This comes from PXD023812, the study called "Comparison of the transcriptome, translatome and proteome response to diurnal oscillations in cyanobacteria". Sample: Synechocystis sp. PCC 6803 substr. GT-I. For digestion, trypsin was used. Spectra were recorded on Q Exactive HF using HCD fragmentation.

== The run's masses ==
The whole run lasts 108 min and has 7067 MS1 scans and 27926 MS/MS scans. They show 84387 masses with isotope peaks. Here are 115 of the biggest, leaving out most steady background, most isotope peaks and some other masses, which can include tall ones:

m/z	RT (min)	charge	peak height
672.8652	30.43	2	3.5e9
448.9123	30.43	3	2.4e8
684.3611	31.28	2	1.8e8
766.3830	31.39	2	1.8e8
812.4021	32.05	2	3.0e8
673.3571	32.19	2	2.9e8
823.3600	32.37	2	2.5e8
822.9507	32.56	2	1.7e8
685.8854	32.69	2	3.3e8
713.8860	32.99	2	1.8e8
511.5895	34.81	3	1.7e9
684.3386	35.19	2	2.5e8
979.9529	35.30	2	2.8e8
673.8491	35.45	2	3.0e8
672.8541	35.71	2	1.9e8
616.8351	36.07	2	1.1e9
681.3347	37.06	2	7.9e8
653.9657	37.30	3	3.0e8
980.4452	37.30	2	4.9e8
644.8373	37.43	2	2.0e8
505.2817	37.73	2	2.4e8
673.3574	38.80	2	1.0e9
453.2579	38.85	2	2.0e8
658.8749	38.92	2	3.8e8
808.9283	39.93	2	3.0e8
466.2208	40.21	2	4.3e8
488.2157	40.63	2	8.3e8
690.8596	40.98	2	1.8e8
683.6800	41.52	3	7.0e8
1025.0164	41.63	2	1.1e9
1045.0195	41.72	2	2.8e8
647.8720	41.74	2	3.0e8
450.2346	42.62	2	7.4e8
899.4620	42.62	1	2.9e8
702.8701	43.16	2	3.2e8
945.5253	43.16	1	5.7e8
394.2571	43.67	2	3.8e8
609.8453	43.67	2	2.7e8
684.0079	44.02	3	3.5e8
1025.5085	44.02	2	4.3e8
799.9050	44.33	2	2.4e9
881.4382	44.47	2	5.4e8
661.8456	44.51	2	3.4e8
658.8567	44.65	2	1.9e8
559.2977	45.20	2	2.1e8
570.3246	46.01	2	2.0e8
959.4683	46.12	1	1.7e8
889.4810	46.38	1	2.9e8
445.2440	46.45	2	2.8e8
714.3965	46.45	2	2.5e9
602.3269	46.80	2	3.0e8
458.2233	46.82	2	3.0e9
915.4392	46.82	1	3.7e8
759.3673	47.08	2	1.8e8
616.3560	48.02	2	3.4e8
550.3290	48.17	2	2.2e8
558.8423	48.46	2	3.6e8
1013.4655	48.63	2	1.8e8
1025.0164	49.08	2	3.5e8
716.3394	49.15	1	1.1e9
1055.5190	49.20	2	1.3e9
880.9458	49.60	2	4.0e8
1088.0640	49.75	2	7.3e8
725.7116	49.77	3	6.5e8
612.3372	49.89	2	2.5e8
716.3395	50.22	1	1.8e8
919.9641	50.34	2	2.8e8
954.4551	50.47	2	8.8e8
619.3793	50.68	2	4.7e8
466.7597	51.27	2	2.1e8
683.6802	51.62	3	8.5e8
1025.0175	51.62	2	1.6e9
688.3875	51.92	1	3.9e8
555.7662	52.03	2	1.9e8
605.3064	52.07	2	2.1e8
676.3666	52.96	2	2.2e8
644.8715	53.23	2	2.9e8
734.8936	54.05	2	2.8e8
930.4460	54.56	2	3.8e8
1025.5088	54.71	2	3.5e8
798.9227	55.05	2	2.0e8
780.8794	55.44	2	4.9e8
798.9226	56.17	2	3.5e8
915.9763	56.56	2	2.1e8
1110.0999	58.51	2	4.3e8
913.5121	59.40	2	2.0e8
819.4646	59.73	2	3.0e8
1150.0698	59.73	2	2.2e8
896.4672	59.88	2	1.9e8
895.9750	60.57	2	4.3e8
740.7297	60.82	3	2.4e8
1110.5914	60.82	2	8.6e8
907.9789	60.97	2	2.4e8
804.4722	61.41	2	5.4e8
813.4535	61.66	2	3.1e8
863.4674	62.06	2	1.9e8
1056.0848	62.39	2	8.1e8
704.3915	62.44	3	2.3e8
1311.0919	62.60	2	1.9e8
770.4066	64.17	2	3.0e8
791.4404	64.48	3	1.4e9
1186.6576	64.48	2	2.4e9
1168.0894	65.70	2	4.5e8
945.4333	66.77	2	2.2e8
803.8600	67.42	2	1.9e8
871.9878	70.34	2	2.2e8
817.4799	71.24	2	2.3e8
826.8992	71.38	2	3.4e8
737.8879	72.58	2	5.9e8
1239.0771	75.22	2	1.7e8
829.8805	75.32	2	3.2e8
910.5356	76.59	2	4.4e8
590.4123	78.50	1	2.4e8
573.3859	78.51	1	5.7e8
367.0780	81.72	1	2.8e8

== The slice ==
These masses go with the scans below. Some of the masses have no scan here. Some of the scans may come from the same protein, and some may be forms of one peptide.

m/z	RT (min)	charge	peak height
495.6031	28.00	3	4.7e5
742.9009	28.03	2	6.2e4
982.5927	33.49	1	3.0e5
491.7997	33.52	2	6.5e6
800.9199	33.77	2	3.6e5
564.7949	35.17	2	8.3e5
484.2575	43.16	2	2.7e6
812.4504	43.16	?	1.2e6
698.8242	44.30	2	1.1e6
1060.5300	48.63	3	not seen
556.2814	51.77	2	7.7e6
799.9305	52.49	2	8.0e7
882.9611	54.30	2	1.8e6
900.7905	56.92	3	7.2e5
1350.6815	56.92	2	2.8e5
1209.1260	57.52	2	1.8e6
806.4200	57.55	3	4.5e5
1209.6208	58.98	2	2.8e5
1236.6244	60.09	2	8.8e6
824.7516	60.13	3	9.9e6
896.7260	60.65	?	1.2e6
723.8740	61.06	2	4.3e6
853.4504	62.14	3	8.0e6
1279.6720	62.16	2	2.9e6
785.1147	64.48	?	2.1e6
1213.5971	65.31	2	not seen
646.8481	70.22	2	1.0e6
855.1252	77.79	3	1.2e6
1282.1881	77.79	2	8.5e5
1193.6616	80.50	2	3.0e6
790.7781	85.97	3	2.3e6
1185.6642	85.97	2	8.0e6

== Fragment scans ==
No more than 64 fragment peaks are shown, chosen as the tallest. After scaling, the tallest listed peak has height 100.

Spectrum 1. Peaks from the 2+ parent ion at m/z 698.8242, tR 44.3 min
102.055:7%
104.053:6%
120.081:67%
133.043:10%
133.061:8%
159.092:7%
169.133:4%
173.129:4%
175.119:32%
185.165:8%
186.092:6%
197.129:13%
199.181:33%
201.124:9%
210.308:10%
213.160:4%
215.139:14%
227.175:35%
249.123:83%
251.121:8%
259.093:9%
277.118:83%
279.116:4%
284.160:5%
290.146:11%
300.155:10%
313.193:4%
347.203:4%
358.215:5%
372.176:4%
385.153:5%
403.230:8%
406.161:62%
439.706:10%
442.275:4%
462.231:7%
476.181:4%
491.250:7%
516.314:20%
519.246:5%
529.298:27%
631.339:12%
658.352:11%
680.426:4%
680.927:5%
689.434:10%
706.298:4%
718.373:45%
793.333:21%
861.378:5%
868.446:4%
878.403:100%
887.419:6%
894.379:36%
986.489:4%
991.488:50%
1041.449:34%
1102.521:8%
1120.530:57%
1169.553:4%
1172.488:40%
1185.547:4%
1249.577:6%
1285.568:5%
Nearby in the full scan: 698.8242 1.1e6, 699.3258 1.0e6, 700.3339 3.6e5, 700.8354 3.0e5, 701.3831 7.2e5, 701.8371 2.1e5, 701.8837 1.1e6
Sequence: FEEIC(+57.02)SDLIDR
How sure: almost certain
Fragment matches:
102.055  E immonium
120.081  F immonium
133.043  C(cam) immonium
175.119  y1
199.181  internal LI-28
227.175  internal LI
249.123  a2
259.093  internal EE
277.118  b2
290.146  y2
372.176  internal EEI
403.230  y3
406.161  b3
439.706  y7^2
476.181  internal IC(+57.02)SD
491.250  a4
516.314  y4
519.246  b4
631.339  y5
718.373  y6
861.378  y7-17
878.403  y7
991.488  y8
1102.521  y9-18
1120.530  y9
1249.577  y10

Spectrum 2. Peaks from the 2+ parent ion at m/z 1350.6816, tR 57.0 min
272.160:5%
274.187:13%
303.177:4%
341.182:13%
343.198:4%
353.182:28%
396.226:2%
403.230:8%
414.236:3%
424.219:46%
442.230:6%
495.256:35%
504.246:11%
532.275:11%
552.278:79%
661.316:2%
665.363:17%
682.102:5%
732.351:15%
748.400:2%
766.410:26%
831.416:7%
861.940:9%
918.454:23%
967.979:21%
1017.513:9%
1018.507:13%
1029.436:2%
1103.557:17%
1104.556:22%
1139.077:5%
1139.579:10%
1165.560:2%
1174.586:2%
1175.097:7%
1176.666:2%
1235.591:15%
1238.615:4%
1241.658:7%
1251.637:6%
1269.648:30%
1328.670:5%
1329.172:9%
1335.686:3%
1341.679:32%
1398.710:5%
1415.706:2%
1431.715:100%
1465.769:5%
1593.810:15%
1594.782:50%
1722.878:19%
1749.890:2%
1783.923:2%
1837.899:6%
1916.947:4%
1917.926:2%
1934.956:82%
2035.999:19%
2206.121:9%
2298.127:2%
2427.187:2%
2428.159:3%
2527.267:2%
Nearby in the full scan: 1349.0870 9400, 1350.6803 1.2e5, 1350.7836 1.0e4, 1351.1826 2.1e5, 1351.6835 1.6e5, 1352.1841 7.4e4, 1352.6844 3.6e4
Sequence: (-17.03)-QIQAAGLTPDKYPVMSVSVAEEEVR
How sure: almost certain
Fragment matches:
272.160  internal GLT
274.187  y2
341.182  internal PDK
343.198  internal AGLT
353.182  b3
396.226  a4
403.230  y3
424.219  b4
442.230  internal TPDK
495.256  b5
504.246  internal PDKY
532.275  y4
552.278  b6
661.316  y5
665.363  b7
732.351  y6
748.400  b8-18
766.410  b8
831.416  y7
861.940  y15^2
918.454  y8
967.979  y17^2
1017.513  y9
1018.507  y18^2
1103.557  y20^2
1104.556  y10
1139.077  y21^2
1139.579  y21^2 isotope
1174.586  y22^2
1235.591  y11
1238.615  y23^2
1241.658  a12
1251.637  b12-18
1269.648  b12
1341.679  prec-18^2
1431.715  y13
1465.769  b14
1594.782  y14
1722.878  y15
1837.899  y16
1916.947  y17-18
1917.926  y17-17
1934.956  y17
2035.999  y18
2206.121  y20
2298.127  b22
2427.187  b23

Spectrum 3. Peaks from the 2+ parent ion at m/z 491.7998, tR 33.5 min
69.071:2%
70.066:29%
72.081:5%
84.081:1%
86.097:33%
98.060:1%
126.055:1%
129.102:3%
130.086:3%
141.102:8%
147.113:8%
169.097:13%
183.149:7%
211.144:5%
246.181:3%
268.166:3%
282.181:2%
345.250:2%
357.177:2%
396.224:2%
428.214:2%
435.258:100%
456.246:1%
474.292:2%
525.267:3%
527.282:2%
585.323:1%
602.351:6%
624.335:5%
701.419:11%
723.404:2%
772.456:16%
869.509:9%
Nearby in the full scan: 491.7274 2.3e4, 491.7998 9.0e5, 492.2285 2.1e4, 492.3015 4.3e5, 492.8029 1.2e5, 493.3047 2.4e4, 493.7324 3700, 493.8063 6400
Sequence: IPAVQEVVK
How sure: almost certain
Fragment matches:
70.066  P immonium
72.081  V immonium
84.081  K-17 immonium
86.097  L/I immonium
129.102  y1-18
130.086  y1-17
141.102  internal PA-28
147.113  y1
169.097  internal PA
183.149  a2
211.144  b2
246.181  y2
268.166  internal PAV
282.181  b3
345.250  y3
357.177  internal VQE
396.224  internal PAVQ
428.214  internal AVQE
435.258  y8^2
456.246  internal VQEV
474.292  y4
525.267  internal PAVQE
585.323  y5-17
602.351  y5
624.335  internal PAVQEV
701.419  y6
772.456  y7
869.509  y8

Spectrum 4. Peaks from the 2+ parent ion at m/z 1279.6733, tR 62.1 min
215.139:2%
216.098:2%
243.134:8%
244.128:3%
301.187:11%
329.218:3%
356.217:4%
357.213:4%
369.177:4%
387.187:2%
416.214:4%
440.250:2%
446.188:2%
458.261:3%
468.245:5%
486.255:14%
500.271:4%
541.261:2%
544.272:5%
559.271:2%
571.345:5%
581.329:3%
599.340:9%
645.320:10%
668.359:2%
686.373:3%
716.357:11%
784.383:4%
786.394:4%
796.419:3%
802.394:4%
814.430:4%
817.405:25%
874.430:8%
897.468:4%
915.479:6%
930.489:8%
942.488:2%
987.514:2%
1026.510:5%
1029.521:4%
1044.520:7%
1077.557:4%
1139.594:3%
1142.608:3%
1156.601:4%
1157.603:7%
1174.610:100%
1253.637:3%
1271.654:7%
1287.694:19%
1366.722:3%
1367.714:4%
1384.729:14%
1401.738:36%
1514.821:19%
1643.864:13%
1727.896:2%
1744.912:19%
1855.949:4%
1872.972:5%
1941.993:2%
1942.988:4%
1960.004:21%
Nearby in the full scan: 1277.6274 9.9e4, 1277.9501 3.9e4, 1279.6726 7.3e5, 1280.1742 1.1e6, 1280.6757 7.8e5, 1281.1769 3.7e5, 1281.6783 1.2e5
Sequence: IELSGVSQTEINLPFITATQDGPK
How sure: almost certain
Fragment matches:
215.139  a2
216.098  internal SQ
243.134  b2
244.128  internal SGV
301.187  y3
356.217  b3
357.213  internal LSGV
387.187  internal ELSG
416.214  y4
446.188  internal SQTE
500.271  b5
544.272  y5
571.345  a6
581.329  b6-18
599.340  b6
645.320  y6
668.359  b7-18
686.373  b7
716.357  y7
796.419  b8-18
814.430  b8
817.405  y8
897.468  b9-18
915.479  b9
930.489  y9
1026.510  b10-18
1044.520  b10
1077.557  y10
1139.594  b11-18
1156.601  y11-18
1157.603  b11
1174.610  y11
1253.637  b12-18
1271.654  b12
1287.694  y12
1366.722  b13-18
1367.714  b13-17
1384.729  b13
1401.738  y13
1514.821  y14
1643.864  y15
1727.896  y16-17
1744.912  y16
1855.949  y17-17
1872.972  y17
1941.993  y18-18
1942.988  y18-17
1960.004  y18

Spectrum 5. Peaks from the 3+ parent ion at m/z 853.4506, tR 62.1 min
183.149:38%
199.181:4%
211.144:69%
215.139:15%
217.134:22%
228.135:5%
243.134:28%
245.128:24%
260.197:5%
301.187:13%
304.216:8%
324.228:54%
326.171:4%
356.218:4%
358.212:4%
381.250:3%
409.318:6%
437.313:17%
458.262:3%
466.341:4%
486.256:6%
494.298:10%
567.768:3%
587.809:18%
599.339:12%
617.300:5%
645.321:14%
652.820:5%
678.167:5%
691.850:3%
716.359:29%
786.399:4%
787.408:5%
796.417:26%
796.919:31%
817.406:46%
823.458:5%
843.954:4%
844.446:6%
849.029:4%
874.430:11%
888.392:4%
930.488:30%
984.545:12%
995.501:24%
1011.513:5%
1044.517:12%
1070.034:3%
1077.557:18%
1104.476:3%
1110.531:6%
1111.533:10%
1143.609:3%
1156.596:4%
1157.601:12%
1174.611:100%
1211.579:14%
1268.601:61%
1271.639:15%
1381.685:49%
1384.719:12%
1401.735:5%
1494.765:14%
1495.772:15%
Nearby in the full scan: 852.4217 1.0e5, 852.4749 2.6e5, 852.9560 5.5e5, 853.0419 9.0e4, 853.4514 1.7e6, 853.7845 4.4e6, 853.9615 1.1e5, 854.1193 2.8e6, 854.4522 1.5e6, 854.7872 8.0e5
Same neutral mass as scan 4, in a different charge state and at about the same time. The peaks in common include that scan's y3, y6, y7, y8, y9, y10, y11 and y13.
Sequence: IELSGVSQTEINLPFITATQDGPK
How sure: almost certain
Fragment matches:
183.149  internal LP-28
211.144  internal LP
215.139  a2
217.134  internal PF-28
228.135  internal IN
243.134  b2
245.128  internal PF
301.187  y3
356.218  b3
358.212  internal LPF
587.809  y11^2
599.339  b6
645.321  y6
716.359  y7
796.417  b8-18
817.406  y8
930.488  y9
1044.517  b10
1077.557  y10
1156.596  y11-18
1157.601  b11
1174.611  y11
1271.639  b12
1384.719  b13
1401.735  y13

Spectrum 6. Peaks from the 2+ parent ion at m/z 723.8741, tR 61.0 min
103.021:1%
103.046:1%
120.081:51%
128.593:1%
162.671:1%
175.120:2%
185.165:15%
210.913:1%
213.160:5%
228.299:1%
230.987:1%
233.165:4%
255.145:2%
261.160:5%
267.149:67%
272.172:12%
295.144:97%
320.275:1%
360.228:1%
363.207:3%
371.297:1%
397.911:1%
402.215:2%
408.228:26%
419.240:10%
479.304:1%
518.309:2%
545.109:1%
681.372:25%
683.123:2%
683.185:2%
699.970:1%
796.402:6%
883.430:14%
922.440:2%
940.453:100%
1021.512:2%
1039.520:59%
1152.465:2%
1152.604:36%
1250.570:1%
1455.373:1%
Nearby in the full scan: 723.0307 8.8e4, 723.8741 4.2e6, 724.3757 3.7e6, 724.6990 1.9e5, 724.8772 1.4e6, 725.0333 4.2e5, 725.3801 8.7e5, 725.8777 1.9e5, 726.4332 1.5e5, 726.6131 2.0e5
Sequence: FFLVGSDYVFPR
How sure: almost certain
Fragment matches:
120.081  F immonium
175.120  y1
185.165  internal LV-28
213.160  internal LV
233.165  internal FL-28
255.145  y2-17
261.160  internal FL
267.149  a2
272.172  y2
295.144  b2
360.228  internal FLV
402.215  y3-17
408.228  b3
419.240  y3
518.309  y4
681.372  y5
796.402  y6
883.430  y7
922.440  y8-18
940.453  y8
1021.512  y9-18
1039.520  y9
1152.604  y10

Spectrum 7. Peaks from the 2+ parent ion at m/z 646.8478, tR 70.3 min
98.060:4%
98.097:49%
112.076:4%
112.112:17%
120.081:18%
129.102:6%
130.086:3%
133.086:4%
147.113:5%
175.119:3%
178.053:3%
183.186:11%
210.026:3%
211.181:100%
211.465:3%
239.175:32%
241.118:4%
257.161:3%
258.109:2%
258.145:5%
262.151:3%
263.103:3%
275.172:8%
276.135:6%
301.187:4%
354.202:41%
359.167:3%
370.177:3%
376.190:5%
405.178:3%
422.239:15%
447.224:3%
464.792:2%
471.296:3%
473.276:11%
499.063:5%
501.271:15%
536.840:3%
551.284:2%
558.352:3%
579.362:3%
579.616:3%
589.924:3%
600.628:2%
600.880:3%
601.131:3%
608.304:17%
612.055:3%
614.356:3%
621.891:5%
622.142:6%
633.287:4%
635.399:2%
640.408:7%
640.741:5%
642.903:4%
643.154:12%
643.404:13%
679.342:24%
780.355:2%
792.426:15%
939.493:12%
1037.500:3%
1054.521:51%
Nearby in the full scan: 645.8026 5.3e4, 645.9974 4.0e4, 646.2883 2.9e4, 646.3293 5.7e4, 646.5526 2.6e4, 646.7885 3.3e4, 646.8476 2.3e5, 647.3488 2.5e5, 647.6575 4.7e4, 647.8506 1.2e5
Sequence: (+26.02)-IVDFLAGEFQK
How sure: highly likely
Fragment matches:
112.112  a1
120.081  F immonium
129.102  y1-18
130.086  y1-17
147.113  y1
211.181  a2
239.175  b2
257.161  y2-18
258.109  internal AGE
258.145  y2-17
263.103  internal DF
275.172  y2
276.135  internal FQ
354.202  b3
376.190  internal DFL
405.178  internal EFQ
422.239  y3
447.224  internal DFLA
473.276  a4
501.271  b4
551.284  y4
608.304  y5
614.356  b5
679.342  y6
792.426  y7
939.493  y8
1037.500  y9-17
1054.521  y9

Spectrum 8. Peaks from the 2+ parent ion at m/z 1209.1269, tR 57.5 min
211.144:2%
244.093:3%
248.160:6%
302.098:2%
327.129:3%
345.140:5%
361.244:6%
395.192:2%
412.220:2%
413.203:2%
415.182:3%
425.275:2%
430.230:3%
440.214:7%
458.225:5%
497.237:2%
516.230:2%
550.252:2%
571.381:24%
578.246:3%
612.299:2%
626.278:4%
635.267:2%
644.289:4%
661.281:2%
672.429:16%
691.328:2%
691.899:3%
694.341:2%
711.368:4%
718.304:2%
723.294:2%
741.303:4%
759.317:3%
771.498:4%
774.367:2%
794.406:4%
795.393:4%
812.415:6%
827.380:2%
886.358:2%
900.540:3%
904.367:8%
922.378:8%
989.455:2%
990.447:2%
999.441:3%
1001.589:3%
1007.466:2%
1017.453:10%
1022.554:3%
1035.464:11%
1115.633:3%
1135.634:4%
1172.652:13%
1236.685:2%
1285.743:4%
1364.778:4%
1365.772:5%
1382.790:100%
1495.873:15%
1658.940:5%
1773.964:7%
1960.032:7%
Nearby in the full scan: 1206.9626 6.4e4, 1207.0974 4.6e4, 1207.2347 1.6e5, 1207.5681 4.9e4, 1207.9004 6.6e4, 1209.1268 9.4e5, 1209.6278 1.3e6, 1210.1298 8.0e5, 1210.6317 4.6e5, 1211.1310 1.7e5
Sequence: GGETLGEDYLPLGNTEVTPIITK
How sure: almost certain
Fragment matches:
211.144  internal LP
244.093  b3
248.160  y2
302.098  internal GED
327.129  b4-18
345.140  b4
361.244  y3
415.182  internal LGED
425.275  internal TPII
430.230  a5
440.214  b5-18
458.225  b5
497.237  b6-18
571.381  y5
612.299  internal PLGNTE
626.278  b7-18
644.289  b7
672.429  y6
691.899  y13^2
741.303  b8-18
759.317  b8
771.498  y7
900.540  y8
904.367  b9-18
922.378  b9
1001.589  y9
1007.466  a10
1017.453  b10-18
1035.464  b10
1115.633  y10
1172.652  y11
1285.743  y12
1364.778  y13-18
1365.772  y13-17
1382.790  y13
1495.873  y14
1658.940  y15
1773.964  y16
1960.032  y18

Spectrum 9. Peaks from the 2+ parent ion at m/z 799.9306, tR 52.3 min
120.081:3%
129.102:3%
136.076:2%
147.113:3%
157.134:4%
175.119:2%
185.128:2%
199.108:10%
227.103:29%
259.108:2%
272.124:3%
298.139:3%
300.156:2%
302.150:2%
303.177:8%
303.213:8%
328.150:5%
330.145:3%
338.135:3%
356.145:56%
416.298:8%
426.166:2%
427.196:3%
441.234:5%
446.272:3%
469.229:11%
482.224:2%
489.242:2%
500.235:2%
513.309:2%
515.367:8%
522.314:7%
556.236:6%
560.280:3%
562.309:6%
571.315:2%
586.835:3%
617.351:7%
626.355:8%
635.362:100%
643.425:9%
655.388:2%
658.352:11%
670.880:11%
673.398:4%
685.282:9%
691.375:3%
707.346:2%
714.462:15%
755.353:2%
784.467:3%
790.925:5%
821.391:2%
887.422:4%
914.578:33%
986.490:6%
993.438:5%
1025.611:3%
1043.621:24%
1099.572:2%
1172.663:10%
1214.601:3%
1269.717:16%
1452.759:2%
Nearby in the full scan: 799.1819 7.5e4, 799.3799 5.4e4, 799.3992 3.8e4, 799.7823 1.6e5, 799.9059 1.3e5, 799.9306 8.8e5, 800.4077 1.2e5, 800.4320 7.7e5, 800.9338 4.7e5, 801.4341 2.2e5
Sequence: (-17.03)-QFAPEEISAQVLRK
How sure: almost certain
Fragment matches:
120.081  F immonium
129.102  y1-18
147.113  y1
199.108  internal PE-28
227.103  internal PE
259.108  b2
298.139  internal APE
302.150  a3
303.213  y2
330.145  b3
338.135  internal PEE-18
356.145  internal PEE
416.298  y3
427.196  b4
469.229  internal PEEI
513.309  y9-18^2
515.367  y4
522.314  y9^2
556.236  b5
586.835  y10^2
626.355  y11-18^2
635.362  y11^2
643.425  y5
670.880  y12^2
685.282  b6
714.462  y6
784.467  y7-17
790.925  prec-18^2
914.578  y8
1025.611  y9-18
1043.621  y9
1172.663  y10
1269.717  y11
1452.759  b13

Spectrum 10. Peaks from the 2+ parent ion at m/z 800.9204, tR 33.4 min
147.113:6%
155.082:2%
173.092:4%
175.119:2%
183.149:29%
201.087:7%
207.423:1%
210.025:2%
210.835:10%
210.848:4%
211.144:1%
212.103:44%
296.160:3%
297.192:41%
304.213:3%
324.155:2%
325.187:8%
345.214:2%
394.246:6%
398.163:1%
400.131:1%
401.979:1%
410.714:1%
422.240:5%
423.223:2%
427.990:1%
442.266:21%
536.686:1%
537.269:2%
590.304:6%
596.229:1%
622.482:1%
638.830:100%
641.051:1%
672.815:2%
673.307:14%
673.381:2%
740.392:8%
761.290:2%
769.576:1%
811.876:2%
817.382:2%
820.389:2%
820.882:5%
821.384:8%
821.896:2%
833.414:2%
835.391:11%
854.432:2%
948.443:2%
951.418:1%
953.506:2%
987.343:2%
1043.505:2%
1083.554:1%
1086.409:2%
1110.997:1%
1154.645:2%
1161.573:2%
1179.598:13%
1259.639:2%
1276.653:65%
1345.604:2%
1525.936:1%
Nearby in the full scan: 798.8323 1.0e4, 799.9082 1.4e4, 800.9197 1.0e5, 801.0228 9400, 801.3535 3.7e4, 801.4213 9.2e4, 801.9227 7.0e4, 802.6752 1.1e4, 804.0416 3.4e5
Sequence: GGPIPPEVNPSNPPTK
How sure: almost certain
Fragment matches:
147.113  y1
155.082  internal GP
183.149  internal PI-28
211.144  internal PI
212.103  b3
296.160  internal PPT
297.192  a4
324.155  internal PPE
325.187  b4
345.214  y3
394.246  a5
422.240  b5
423.223  internal PPEV
442.266  y4
537.269  internal PPEVN
590.304  y11^2
638.830  y12^2
740.392  y7
854.432  y8
953.506  y9
1179.598  y11
1276.653  y12

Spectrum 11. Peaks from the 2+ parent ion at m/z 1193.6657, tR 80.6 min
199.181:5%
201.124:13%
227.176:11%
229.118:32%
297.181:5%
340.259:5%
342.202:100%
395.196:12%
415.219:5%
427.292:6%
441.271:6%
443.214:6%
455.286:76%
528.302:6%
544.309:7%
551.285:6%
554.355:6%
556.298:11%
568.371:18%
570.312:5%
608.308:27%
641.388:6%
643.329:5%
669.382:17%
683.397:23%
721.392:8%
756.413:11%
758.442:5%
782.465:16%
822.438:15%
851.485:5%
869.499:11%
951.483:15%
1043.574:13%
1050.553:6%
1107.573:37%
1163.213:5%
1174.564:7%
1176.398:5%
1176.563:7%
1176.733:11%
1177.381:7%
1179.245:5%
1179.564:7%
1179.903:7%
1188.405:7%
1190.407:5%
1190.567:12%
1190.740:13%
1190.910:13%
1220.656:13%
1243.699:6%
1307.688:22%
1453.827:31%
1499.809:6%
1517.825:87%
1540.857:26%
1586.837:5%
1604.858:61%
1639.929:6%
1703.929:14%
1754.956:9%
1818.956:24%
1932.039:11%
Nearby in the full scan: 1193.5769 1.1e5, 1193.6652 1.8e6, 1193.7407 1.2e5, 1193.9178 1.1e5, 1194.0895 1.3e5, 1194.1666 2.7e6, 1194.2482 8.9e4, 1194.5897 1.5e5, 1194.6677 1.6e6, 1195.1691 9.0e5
Sequence: DILLLDVSPLSLGVETLGGVM(+15.99)TK
How sure: almost certain
Fragment matches:
199.181  internal IL-28
201.124  a2
227.176  internal IL
229.118  b2
340.259  internal ILL
342.202  b3
395.196  y3
415.219  internal LDVS
427.292  a4
441.271  internal LLDV
455.286  b4
544.309  y6-64
551.285  y5
568.371  b5
608.308  y6
683.397  b6
721.392  y7
758.442  y8-64
782.465  b7
822.438  y8
851.485  b8-18
869.499  b8
951.483  y9
1043.574  y11-64
1050.553  y10
1107.573  y11
1220.656  y12
1307.688  y13
1453.827  y15-64
1499.809  y15-18
1517.825  y15
1540.857  y16-64
1586.837  y16-18
1604.858  y16
1639.929  y17-64
1703.929  y17
1754.956  y18-64
1818.956  y18
1932.039  y19

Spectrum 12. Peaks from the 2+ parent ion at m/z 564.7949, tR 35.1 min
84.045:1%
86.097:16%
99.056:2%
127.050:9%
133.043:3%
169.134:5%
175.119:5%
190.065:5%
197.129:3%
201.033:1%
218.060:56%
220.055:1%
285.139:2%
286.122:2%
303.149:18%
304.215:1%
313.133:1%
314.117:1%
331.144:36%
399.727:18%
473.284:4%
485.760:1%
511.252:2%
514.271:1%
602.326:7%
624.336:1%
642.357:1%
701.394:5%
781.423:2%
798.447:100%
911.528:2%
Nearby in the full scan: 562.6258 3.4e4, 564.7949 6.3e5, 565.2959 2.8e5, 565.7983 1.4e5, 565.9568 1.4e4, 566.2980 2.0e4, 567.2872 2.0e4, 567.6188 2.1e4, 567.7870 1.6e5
Sequence: C(+57.02)GIPVENAIR
How sure: almost certain
Fragment matches:
84.045  E-18 immonium
86.097  L/I immonium
133.043  a1
169.134  internal PV-28
175.119  y1
190.065  a2
197.129  internal PV
218.060  b2
303.149  a3
313.133  b3-18
331.144  b3
399.727  y7^2
473.284  y4
511.252  internal PVENA
602.326  y5
624.336  internal PVENAI
701.394  y6
781.423  y7-17
798.447  y7
911.528  y8

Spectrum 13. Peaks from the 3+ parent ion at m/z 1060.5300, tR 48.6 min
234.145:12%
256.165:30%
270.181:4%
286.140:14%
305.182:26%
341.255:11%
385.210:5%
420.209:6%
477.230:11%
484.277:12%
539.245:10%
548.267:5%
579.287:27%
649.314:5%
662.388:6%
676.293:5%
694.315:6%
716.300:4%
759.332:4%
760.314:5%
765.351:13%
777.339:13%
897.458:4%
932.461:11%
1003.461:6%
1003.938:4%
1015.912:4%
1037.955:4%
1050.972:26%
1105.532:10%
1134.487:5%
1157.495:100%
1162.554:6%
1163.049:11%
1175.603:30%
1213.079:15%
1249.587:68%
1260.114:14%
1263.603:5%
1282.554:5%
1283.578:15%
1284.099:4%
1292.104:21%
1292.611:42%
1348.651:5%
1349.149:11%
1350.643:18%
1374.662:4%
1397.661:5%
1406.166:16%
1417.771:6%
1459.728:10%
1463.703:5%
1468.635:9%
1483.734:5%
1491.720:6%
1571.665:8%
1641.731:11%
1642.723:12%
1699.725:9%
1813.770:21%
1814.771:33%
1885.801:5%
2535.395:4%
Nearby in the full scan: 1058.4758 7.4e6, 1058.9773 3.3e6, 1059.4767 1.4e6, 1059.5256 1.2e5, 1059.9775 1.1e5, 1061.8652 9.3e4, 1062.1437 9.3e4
Sequence: VVGIDLGTTNSC(+57.02)VAVM(+15.99)EGGKPTVIAN(+0.98)AEGFR
How sure: highly likely
Fragment matches:
256.165  b3
270.181  internal VGI
286.140  internal GID
385.210  internal VGID
484.277  b5
579.287  y5
694.315  y6
765.351  y7
932.461  y18^2
1105.532  y21^2
1162.554  y22^2
1163.049  y22^2 isotope
1175.603  y11
1213.079  y23^2
1260.114  y25-64^2
1263.603  y24^2
1292.104  y25^2
1292.611  y25^2 isotope
1348.651  y26^2
1349.149  y26^2 isotope
1397.661  y27-17^2
1406.166  y27^2

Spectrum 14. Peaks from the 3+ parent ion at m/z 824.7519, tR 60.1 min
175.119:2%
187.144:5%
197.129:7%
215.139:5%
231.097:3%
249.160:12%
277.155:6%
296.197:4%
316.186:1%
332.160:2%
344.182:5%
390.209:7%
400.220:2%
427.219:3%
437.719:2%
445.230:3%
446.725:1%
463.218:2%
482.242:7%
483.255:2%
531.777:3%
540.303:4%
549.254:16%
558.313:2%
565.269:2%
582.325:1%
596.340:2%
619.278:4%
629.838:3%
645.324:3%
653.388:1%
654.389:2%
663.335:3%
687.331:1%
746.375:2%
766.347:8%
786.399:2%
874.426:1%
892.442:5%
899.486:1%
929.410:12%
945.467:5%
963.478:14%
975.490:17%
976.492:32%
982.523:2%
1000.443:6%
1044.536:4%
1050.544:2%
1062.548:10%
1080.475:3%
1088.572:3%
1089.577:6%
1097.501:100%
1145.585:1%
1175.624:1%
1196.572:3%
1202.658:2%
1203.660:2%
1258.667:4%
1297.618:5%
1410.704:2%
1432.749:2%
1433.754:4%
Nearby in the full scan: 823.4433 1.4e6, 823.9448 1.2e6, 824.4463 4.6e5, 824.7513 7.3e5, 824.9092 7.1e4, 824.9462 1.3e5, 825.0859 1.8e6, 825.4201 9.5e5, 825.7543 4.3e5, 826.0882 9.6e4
Sequence: YLGETVTQAVITVPAYFNDSQR
How sure: almost certain
Fragment matches:
175.119  y1
197.129  internal VP
231.097  internal ET
249.160  a2
277.155  b2
332.160  internal PAY
390.209  y3
400.220  internal VTQA
463.218  b4
549.254  y9^2
619.278  y5
645.324  b6-18
663.335  b6
746.375  b7-18
766.347  y6
874.426  b8-18
892.442  b8
929.410  y7
945.467  b9-18
963.478  b9
1000.443  y8
1044.536  b10-18
1062.548  b10
1080.475  y9-17
1097.501  y9
1175.624  b11
1196.572  y10
1258.667  b12-18
1297.618  y11
1410.704  y12
Probable co-eluting peptide: TITELLPVVDNFER, 2+, precursor 823.44. Ions: b2 215.139, b3 316.186, b4 445.230, b5 558.313, y4 565.269, y8 975.490, y9 1088.572

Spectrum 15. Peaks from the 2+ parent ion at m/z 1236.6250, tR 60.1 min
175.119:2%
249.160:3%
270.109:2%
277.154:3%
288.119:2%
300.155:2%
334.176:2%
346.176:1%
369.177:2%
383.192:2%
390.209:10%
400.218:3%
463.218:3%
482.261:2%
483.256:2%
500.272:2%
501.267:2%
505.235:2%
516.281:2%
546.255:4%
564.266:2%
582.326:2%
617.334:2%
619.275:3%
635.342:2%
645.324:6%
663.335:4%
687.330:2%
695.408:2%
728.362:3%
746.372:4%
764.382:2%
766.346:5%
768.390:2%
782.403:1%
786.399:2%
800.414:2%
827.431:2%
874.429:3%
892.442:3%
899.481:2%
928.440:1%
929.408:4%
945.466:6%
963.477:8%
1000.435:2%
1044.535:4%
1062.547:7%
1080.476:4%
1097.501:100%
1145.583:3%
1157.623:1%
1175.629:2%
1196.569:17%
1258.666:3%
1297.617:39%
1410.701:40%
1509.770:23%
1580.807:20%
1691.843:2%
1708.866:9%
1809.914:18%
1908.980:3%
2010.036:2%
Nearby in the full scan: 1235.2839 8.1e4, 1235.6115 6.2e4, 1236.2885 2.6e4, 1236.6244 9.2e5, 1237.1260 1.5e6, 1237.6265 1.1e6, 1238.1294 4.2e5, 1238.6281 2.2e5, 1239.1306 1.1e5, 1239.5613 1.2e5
The same neutral mass as scan 14, in a different charge state and at about the same time. Shared peaks include that scan's y3, y5, y6, y7, y9, y10, y11 and y12.
Sequence: YLGETVTQAVITVPAYFNDSQR
How sure: almost certain
Fragment matches:
175.119  y1
249.160  a2
270.109  internal GET-18
277.154  b2
288.119  internal GET
300.155  internal LGE
334.176  b3
390.209  y3
400.218  internal VTQA
463.218  b4
505.235  y4
546.255  b5-18
564.266  b5
619.275  y5
635.342  a6
645.324  b6-18
663.335  b6
746.372  b7-18
764.382  b7
766.346  y6
874.429  b8-18
892.442  b8
929.408  y7
945.466  b9-18
963.477  b9
1044.535  b10-18
1062.547  b10
1080.476  y9-17
1097.501  y9
1157.623  b11-18
1175.629  b11
1196.569  y10
1258.666  b12-18
1297.617  y11
1410.701  y12
1509.770  y13
1580.807  y14
1691.843  y15-17
1708.866  y15
1809.914  y16
1908.980  y17
2010.036  y18

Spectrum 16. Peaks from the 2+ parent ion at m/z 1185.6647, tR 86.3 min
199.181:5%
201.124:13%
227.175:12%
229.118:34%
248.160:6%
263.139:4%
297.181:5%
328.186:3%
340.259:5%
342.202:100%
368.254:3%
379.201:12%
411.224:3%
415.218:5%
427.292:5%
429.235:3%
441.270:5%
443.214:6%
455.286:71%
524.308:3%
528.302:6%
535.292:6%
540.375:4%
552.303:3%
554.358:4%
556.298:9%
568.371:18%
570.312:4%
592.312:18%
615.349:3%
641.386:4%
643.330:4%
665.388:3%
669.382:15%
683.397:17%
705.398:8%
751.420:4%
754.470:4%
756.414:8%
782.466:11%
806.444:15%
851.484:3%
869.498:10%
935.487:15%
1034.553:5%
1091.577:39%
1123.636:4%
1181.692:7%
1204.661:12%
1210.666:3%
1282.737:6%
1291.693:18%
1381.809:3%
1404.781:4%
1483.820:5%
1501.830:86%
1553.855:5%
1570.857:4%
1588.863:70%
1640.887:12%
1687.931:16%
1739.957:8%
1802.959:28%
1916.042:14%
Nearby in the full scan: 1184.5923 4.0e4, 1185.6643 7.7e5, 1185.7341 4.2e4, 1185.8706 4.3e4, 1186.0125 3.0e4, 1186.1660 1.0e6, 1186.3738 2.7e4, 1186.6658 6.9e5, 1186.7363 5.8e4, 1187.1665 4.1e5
Relative to scan 11, the neutral mass is about 16.00 Da lighter. The peaks in common include that scan's b2, b3, b4, b5, b6, b7 and b8. Shifted by that mass: scan 11's y3 to 379.201, y5 to 535.292, y6 to 592.312, y7 to 705.398, y8 to 806.444.
Sequence: DILLLDVSPLSLGVETLGGVMTK
How sure: almost certain
Fragment matches:
199.181  internal IL-28
201.124  a2
227.175  internal IL
229.118  b2
248.160  y2
328.186  internal LDV
340.259  internal ILL
342.202  b3
379.201  y3
415.218  internal LDVS
427.292  a4
441.270  internal LLDV
455.286  b4
535.292  y5
540.375  a5
568.371  b5
592.312  y6
665.388  b6-18
683.397  b6
705.398  y7
751.420  y15^2
754.470  a7
782.466  b7
806.444  y8
851.484  b8-18
869.498  b8
935.487  y9
1034.553  y10
1091.577  y11
1204.661  y12
1291.693  y13
1404.781  y14
1483.820  y15-18
1501.830  y15
1570.857  y16-18
1588.863  y16
1687.931  y17
1802.959  y18
1916.042  y19

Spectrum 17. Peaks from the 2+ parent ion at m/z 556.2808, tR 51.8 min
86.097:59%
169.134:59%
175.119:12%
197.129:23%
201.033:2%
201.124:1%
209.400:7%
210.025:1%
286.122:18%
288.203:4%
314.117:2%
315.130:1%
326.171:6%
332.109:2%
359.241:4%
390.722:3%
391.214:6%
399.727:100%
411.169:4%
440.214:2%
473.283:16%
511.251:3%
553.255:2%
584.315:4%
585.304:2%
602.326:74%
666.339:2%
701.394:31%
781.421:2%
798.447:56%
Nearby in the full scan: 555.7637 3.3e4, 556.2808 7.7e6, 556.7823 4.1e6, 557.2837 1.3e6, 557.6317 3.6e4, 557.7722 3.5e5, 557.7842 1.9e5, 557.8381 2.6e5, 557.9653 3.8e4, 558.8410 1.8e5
Against scan 12, the neutral mass is about 17.03 Da lighter. Recurring here: scan 12's y1, y4, y5, y6, y7 and y7^2. Shifted by that mass: that scan's b2 to 201.033, b3 to 314.117.
Sequence: C(+39.99)GIPVENAIR
How sure: more likely than not
Fragment matches:
86.097  L/I immonium
169.134  internal PV-28
175.119  y1
197.129  internal PV
201.033  b2
286.122  a3
288.203  y2
314.117  b3
315.130  internal ENA
326.171  internal PVE
359.241  y3
390.722  y7-18^2
391.214  y7-17^2
399.727  y7^2
411.169  b4
440.214  internal PVEN
473.283  y4
511.251  internal PVENA
584.315  y5-18
585.304  y5-17
602.326  y5
701.394  y6
781.421  y7-17
798.447  y7

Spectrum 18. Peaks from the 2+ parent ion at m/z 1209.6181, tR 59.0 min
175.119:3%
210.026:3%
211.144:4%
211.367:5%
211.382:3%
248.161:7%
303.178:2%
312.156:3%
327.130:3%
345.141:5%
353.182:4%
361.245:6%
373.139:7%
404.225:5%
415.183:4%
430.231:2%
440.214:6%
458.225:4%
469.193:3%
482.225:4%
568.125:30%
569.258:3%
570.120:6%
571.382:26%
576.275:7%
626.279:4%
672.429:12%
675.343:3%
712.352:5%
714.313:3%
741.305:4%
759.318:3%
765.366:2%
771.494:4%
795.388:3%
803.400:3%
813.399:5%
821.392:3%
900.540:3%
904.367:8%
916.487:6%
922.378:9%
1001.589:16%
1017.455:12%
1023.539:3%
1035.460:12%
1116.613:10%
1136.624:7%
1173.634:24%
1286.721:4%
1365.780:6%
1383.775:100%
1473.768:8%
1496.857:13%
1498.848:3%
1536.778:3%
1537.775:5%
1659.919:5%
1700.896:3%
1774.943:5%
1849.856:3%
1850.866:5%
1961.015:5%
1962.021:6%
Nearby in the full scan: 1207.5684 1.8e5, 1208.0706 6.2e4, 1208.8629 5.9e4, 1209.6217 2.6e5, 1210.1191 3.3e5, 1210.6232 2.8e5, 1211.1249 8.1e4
Compared with scan 8, this peptide measures about 0.98 Da heavier. Recurring here: scan 8's b10, y2, y3, y5, y6, y7, y8 and y9. Moved by the same mass: that scan's y10 to 1116.613, y11 to 1173.634, y12 to 1286.721, y13 to 1383.775, y14 to 1496.857.
Sequence: GGETLGEDYLPLGN(+0.98)TEVTPIITK
How sure: almost certain
Fragment matches:
211.144  internal LP
248.161  y2
327.130  b4-18
345.141  b4
361.245  y3
415.183  internal LGED
430.231  a5
440.214  b5-18
458.225  b5
571.382  y5
626.279  b7-18
672.429  y6
741.305  b8-18
759.318  b8
771.494  y7
900.540  y8
904.367  b9-18
922.378  b9
1001.589  y9
1017.455  b10-18
1035.460  b10
1116.613  y10
1173.634  y11
1286.721  y12
1383.775  y13
1496.857  y14
1659.919  y15
1774.943  y16
1961.015  y18
1962.021  y18 isotope

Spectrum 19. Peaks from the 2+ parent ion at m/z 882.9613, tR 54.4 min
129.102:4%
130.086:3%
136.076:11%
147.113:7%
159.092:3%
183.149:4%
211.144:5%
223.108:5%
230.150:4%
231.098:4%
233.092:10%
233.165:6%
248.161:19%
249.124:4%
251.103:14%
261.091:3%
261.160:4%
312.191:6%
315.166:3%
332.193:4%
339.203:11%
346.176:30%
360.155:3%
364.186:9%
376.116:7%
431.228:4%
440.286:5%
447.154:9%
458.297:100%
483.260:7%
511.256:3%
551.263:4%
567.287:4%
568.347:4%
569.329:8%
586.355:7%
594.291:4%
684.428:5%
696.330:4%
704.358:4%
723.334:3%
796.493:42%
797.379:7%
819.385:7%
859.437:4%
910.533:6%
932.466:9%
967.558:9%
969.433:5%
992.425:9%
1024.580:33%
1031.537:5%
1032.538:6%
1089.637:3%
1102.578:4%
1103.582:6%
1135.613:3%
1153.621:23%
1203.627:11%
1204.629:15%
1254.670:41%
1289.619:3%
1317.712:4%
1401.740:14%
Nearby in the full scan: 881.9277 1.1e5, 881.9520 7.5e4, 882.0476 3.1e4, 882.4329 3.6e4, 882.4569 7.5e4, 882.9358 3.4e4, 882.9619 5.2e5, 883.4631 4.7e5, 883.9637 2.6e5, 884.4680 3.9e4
Sequence: YSLFTEGGNPLQPLTK
How sure: almost certain
Fragment matches:
129.102  y1-18
130.086  y1-17
136.076  Y immonium
147.113  y1
183.149  internal PL-28
211.144  internal PL
223.108  a2
230.150  y2-18
231.098  internal TE
233.092  b2-18
233.165  internal LF-28
248.161  y2
249.124  internal FT
251.103  b2
261.160  internal LF
312.191  internal PLT
339.203  internal PLQ
346.176  b3-18
364.186  b3
440.286  y4-18
458.297  y4
483.260  a4
511.256  b4
568.347  y5-18
569.329  y5-17
586.355  y5
594.291  b5-18
723.334  b6-18
796.493  y7
910.533  y8
967.558  y9
969.433  b9
1024.580  y10
1135.613  y11-18
1153.621  y11
1254.670  y12
1289.619  b12-18
1401.740  y13

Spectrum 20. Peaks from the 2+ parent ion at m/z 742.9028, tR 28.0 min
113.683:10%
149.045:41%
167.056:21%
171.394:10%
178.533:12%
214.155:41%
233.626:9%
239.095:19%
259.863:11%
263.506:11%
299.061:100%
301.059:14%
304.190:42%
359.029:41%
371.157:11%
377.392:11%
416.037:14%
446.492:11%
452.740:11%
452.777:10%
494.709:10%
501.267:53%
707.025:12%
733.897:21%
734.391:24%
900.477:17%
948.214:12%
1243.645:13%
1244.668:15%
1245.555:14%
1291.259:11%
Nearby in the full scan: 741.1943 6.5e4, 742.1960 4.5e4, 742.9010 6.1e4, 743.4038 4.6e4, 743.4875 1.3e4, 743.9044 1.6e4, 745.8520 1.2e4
Sequence: QITELGDKVPAADK
How sure: about even
Fragment matches:
214.155  a2
501.267  y5
733.897  prec-18^2
734.391  prec-17^2
900.477  y9
1243.645  y12

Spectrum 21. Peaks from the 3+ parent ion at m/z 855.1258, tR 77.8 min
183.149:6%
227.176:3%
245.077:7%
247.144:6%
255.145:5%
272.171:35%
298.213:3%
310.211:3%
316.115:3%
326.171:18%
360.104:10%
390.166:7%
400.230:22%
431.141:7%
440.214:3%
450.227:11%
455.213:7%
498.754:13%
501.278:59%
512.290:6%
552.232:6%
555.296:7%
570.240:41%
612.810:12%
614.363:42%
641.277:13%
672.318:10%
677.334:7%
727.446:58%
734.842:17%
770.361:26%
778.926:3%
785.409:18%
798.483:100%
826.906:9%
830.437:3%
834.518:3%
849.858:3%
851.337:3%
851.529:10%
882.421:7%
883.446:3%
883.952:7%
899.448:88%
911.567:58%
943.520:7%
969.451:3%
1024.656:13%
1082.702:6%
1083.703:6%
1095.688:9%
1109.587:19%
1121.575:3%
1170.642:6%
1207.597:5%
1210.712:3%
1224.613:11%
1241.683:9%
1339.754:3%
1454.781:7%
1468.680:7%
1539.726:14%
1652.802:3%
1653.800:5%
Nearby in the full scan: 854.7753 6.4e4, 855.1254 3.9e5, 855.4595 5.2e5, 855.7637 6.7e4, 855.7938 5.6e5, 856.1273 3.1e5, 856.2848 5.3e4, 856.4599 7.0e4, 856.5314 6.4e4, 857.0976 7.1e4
Sequence: IPVMAC(+57.02)LNPLDEDALIAILTQPR
How sure: highly likely
Alternatives: PIVMAC(+57.02)LNPLDEDALIAILTQPR, less likely
The order of two neighbouring residues is in doubt.
Fragment matches (first sequence):
183.149  a2
227.176  internal LI
245.077  internal DE
255.145  y2-17
272.171  y2
298.213  internal ALI
310.211  b3
316.115  internal EDA
326.171  internal PLD
360.104  internal DED
400.230  y3
431.141  internal DEDA
440.214  internal NPLD
455.213  internal PLDE
501.278  y4
512.290  b5
570.240  internal PLDED
614.363  y5
641.277  internal PLDEDA
672.318  b6
727.446  y6
785.409  b7
798.483  y7
882.421  b8-17
899.448  b8
911.567  y8
1024.656  y9
1095.688  y10
1109.587  b10
1210.712  y11
1224.613  b11
1339.754  y12
1454.781  y13
1468.680  b13
1539.726  b14
1652.802  b15
1653.800  b15 isotope

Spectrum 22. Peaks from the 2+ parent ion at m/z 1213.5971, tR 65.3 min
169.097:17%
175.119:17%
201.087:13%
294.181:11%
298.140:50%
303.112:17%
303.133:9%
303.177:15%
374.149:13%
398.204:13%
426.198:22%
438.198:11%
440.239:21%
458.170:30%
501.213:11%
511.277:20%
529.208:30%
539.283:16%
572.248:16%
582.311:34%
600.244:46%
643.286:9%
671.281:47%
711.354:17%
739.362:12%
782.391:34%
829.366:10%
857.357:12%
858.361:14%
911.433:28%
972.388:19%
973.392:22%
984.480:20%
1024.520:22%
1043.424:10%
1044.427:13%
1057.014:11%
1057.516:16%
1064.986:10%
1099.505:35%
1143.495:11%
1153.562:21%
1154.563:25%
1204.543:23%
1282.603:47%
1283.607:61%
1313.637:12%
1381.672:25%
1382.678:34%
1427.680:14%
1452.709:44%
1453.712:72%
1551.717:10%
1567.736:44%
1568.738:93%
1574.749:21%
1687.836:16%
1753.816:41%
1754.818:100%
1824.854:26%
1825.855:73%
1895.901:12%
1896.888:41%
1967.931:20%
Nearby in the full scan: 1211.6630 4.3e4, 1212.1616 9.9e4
Sequence: EALPDGGVIFNTLN(+0.98)GDSNVAFFK
How sure: highly likely
Fragment matches:
201.087  b2
294.181  y2
739.362  b8
984.480  y9
1057.014  y20^2
1057.516  y20^2 isotope
1099.505  y10
1313.637  y12
1427.680  y13
1574.749  y14
1687.836  y15
1896.888  b19-18
1967.931  b20-18

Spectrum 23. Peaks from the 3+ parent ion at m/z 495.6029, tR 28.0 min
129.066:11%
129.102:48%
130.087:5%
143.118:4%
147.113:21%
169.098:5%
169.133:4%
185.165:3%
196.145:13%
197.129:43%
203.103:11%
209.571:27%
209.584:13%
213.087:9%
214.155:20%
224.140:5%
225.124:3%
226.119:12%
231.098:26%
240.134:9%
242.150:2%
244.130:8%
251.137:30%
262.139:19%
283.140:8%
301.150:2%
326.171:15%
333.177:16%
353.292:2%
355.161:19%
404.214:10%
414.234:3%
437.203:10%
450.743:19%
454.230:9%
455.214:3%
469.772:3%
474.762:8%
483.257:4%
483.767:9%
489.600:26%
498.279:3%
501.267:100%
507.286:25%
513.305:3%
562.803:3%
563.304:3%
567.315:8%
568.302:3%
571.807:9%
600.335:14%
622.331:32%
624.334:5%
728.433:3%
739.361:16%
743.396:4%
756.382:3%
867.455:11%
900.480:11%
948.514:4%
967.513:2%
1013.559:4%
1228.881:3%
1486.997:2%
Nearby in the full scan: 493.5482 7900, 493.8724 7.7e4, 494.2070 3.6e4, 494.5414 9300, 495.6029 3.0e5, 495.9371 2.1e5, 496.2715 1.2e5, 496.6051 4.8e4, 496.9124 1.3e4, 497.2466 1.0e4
Sequence: QITELGDKVPAADK
How sure: almost certain
Fragment matches:
129.102  y1-18
130.087  y1-17
147.113  y1
169.098  internal PA
169.133  internal VP-28
197.129  internal VP
203.103  internal TE-28
213.087  internal TE-18
214.155  a2
224.140  b2-18
225.124  b2-17
231.098  internal TE
240.134  internal PAA
242.150  b2
244.130  y2-18
251.137  y5^2
262.139  y2
301.150  internal GDK
326.171  b3-17
333.177  y3
355.161  internal PAAD
404.214  y4
414.234  internal LGDK
450.743  y9^2
454.230  b4-18
455.214  b4-17
483.257  y5-18
483.767  b9-18^2
489.600  prec-18^3
498.279  y10-18^2
501.267  y5
507.286  y10^2
562.803  y11-18^2
563.304  y11-18^2 isotope
567.315  b5-18
568.302  b5-17
571.807  y11^2
600.335  y6
622.331  y12^2
624.334  b6-18
728.433  y7
739.361  b7-18
867.455  b8-18
900.480  y9
967.513  b9-17
1013.559  y10

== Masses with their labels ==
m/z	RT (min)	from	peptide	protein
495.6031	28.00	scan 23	QITELGDKVPAADK	dnaK2
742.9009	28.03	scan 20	QITELGDKVPAADK (uncertain)	dnaK2, if the peptide is right
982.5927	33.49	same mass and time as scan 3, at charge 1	IPAVQEVVK	dnaK2
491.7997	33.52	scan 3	IPAVQEVVK	dnaK2
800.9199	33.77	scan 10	GGPIPPEVNPSNPPTK	Sll0148 protein (P74453)
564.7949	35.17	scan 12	C(+57.02)GIPVENAIR	dnaK2
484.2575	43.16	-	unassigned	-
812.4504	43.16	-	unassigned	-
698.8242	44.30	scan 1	FEEIC(+57.02)SDLIDR	dnaK2
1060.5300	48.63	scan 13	VVGIDLGTTNSC(+57.02)VAVM(+15.99)EGGKPTVIAN(+0.98)AEGFR	dnaK2
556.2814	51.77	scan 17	C(+39.99)GIPVENAIR (uncertain)	dnaK2, if the peptide is right
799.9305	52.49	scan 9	(-17.03)-QFAPEEISAQVLRK	dnaK2
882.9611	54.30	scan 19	YSLFTEGGNPLQPLTK	Sll0148 protein (P74453)
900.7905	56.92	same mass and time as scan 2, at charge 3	(-17.03)-QIQAAGLTPDKYPVMSVSVAEEEVR	amiC
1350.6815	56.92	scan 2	(-17.03)-QIQAAGLTPDKYPVMSVSVAEEEVR	amiC
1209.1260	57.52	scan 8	GGETLGEDYLPLGNTEVTPIITK	amiC
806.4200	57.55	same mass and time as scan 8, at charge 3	GGETLGEDYLPLGNTEVTPIITK	amiC
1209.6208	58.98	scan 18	GGETLGEDYLPLGN(+0.98)TEVTPIITK	amiC
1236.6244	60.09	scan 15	YLGETVTQAVITVPAYFNDSQR	dnaK2
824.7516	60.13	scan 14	YLGETVTQAVITVPAYFNDSQR	dnaK2
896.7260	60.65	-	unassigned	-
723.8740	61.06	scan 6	FFLVGSDYVFPR	amiC
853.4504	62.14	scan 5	IELSGVSQTEINLPFITATQDGPK	dnaK2
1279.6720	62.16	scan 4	IELSGVSQTEINLPFITATQDGPK	dnaK2
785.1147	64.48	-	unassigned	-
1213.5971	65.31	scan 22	EALPDGGVIFNTLN(+0.98)GDSNVAFFK	amiC
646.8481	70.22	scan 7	(+26.02)-IVDFLAGEFQK	dnaK2
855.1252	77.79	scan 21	IPVMAC(+57.02)LNPLDEDALIAILTQPR	clpX
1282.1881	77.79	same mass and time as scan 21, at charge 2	IPVMAC(+57.02)LNPLDEDALIAILTQPR	clpX
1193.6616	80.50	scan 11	DILLLDVSPLSLGVETLGGVM(+15.99)TK	dnaK2
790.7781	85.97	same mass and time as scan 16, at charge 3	DILLLDVSPLSLGVETLGGVMTK	dnaK2
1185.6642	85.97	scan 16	DILLLDVSPLSLGVETLGGVMTK	dnaK2

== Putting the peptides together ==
- Scans 1, 3, 4, 5, 7, 9, 11, 12, 13, 14, 15, 16 and 23: 10 peptides of Chaperone protein DnaK2 (dnaK2, P22358). These scans cover residues 4-34, 109-122, 130-151, 231-241, 266-289, 300-320, 341-349, 383-405 and 544-557 of its 636 residues. Scans 17 and 20 may belong here too.
- Scans 2, 6, 8, 18 and 22: 4 peptides of Negative aliphatic amidase regulator (amiC, P74390). These scans cover residues 191-202, 216-238 and 241-288 of its 446 residues.
- Scans 10 and 19: 2 peptides of Sll0148 protein (sll0148, P74453). These scans cover residues 202-217 and 470-485 of its 735 residues.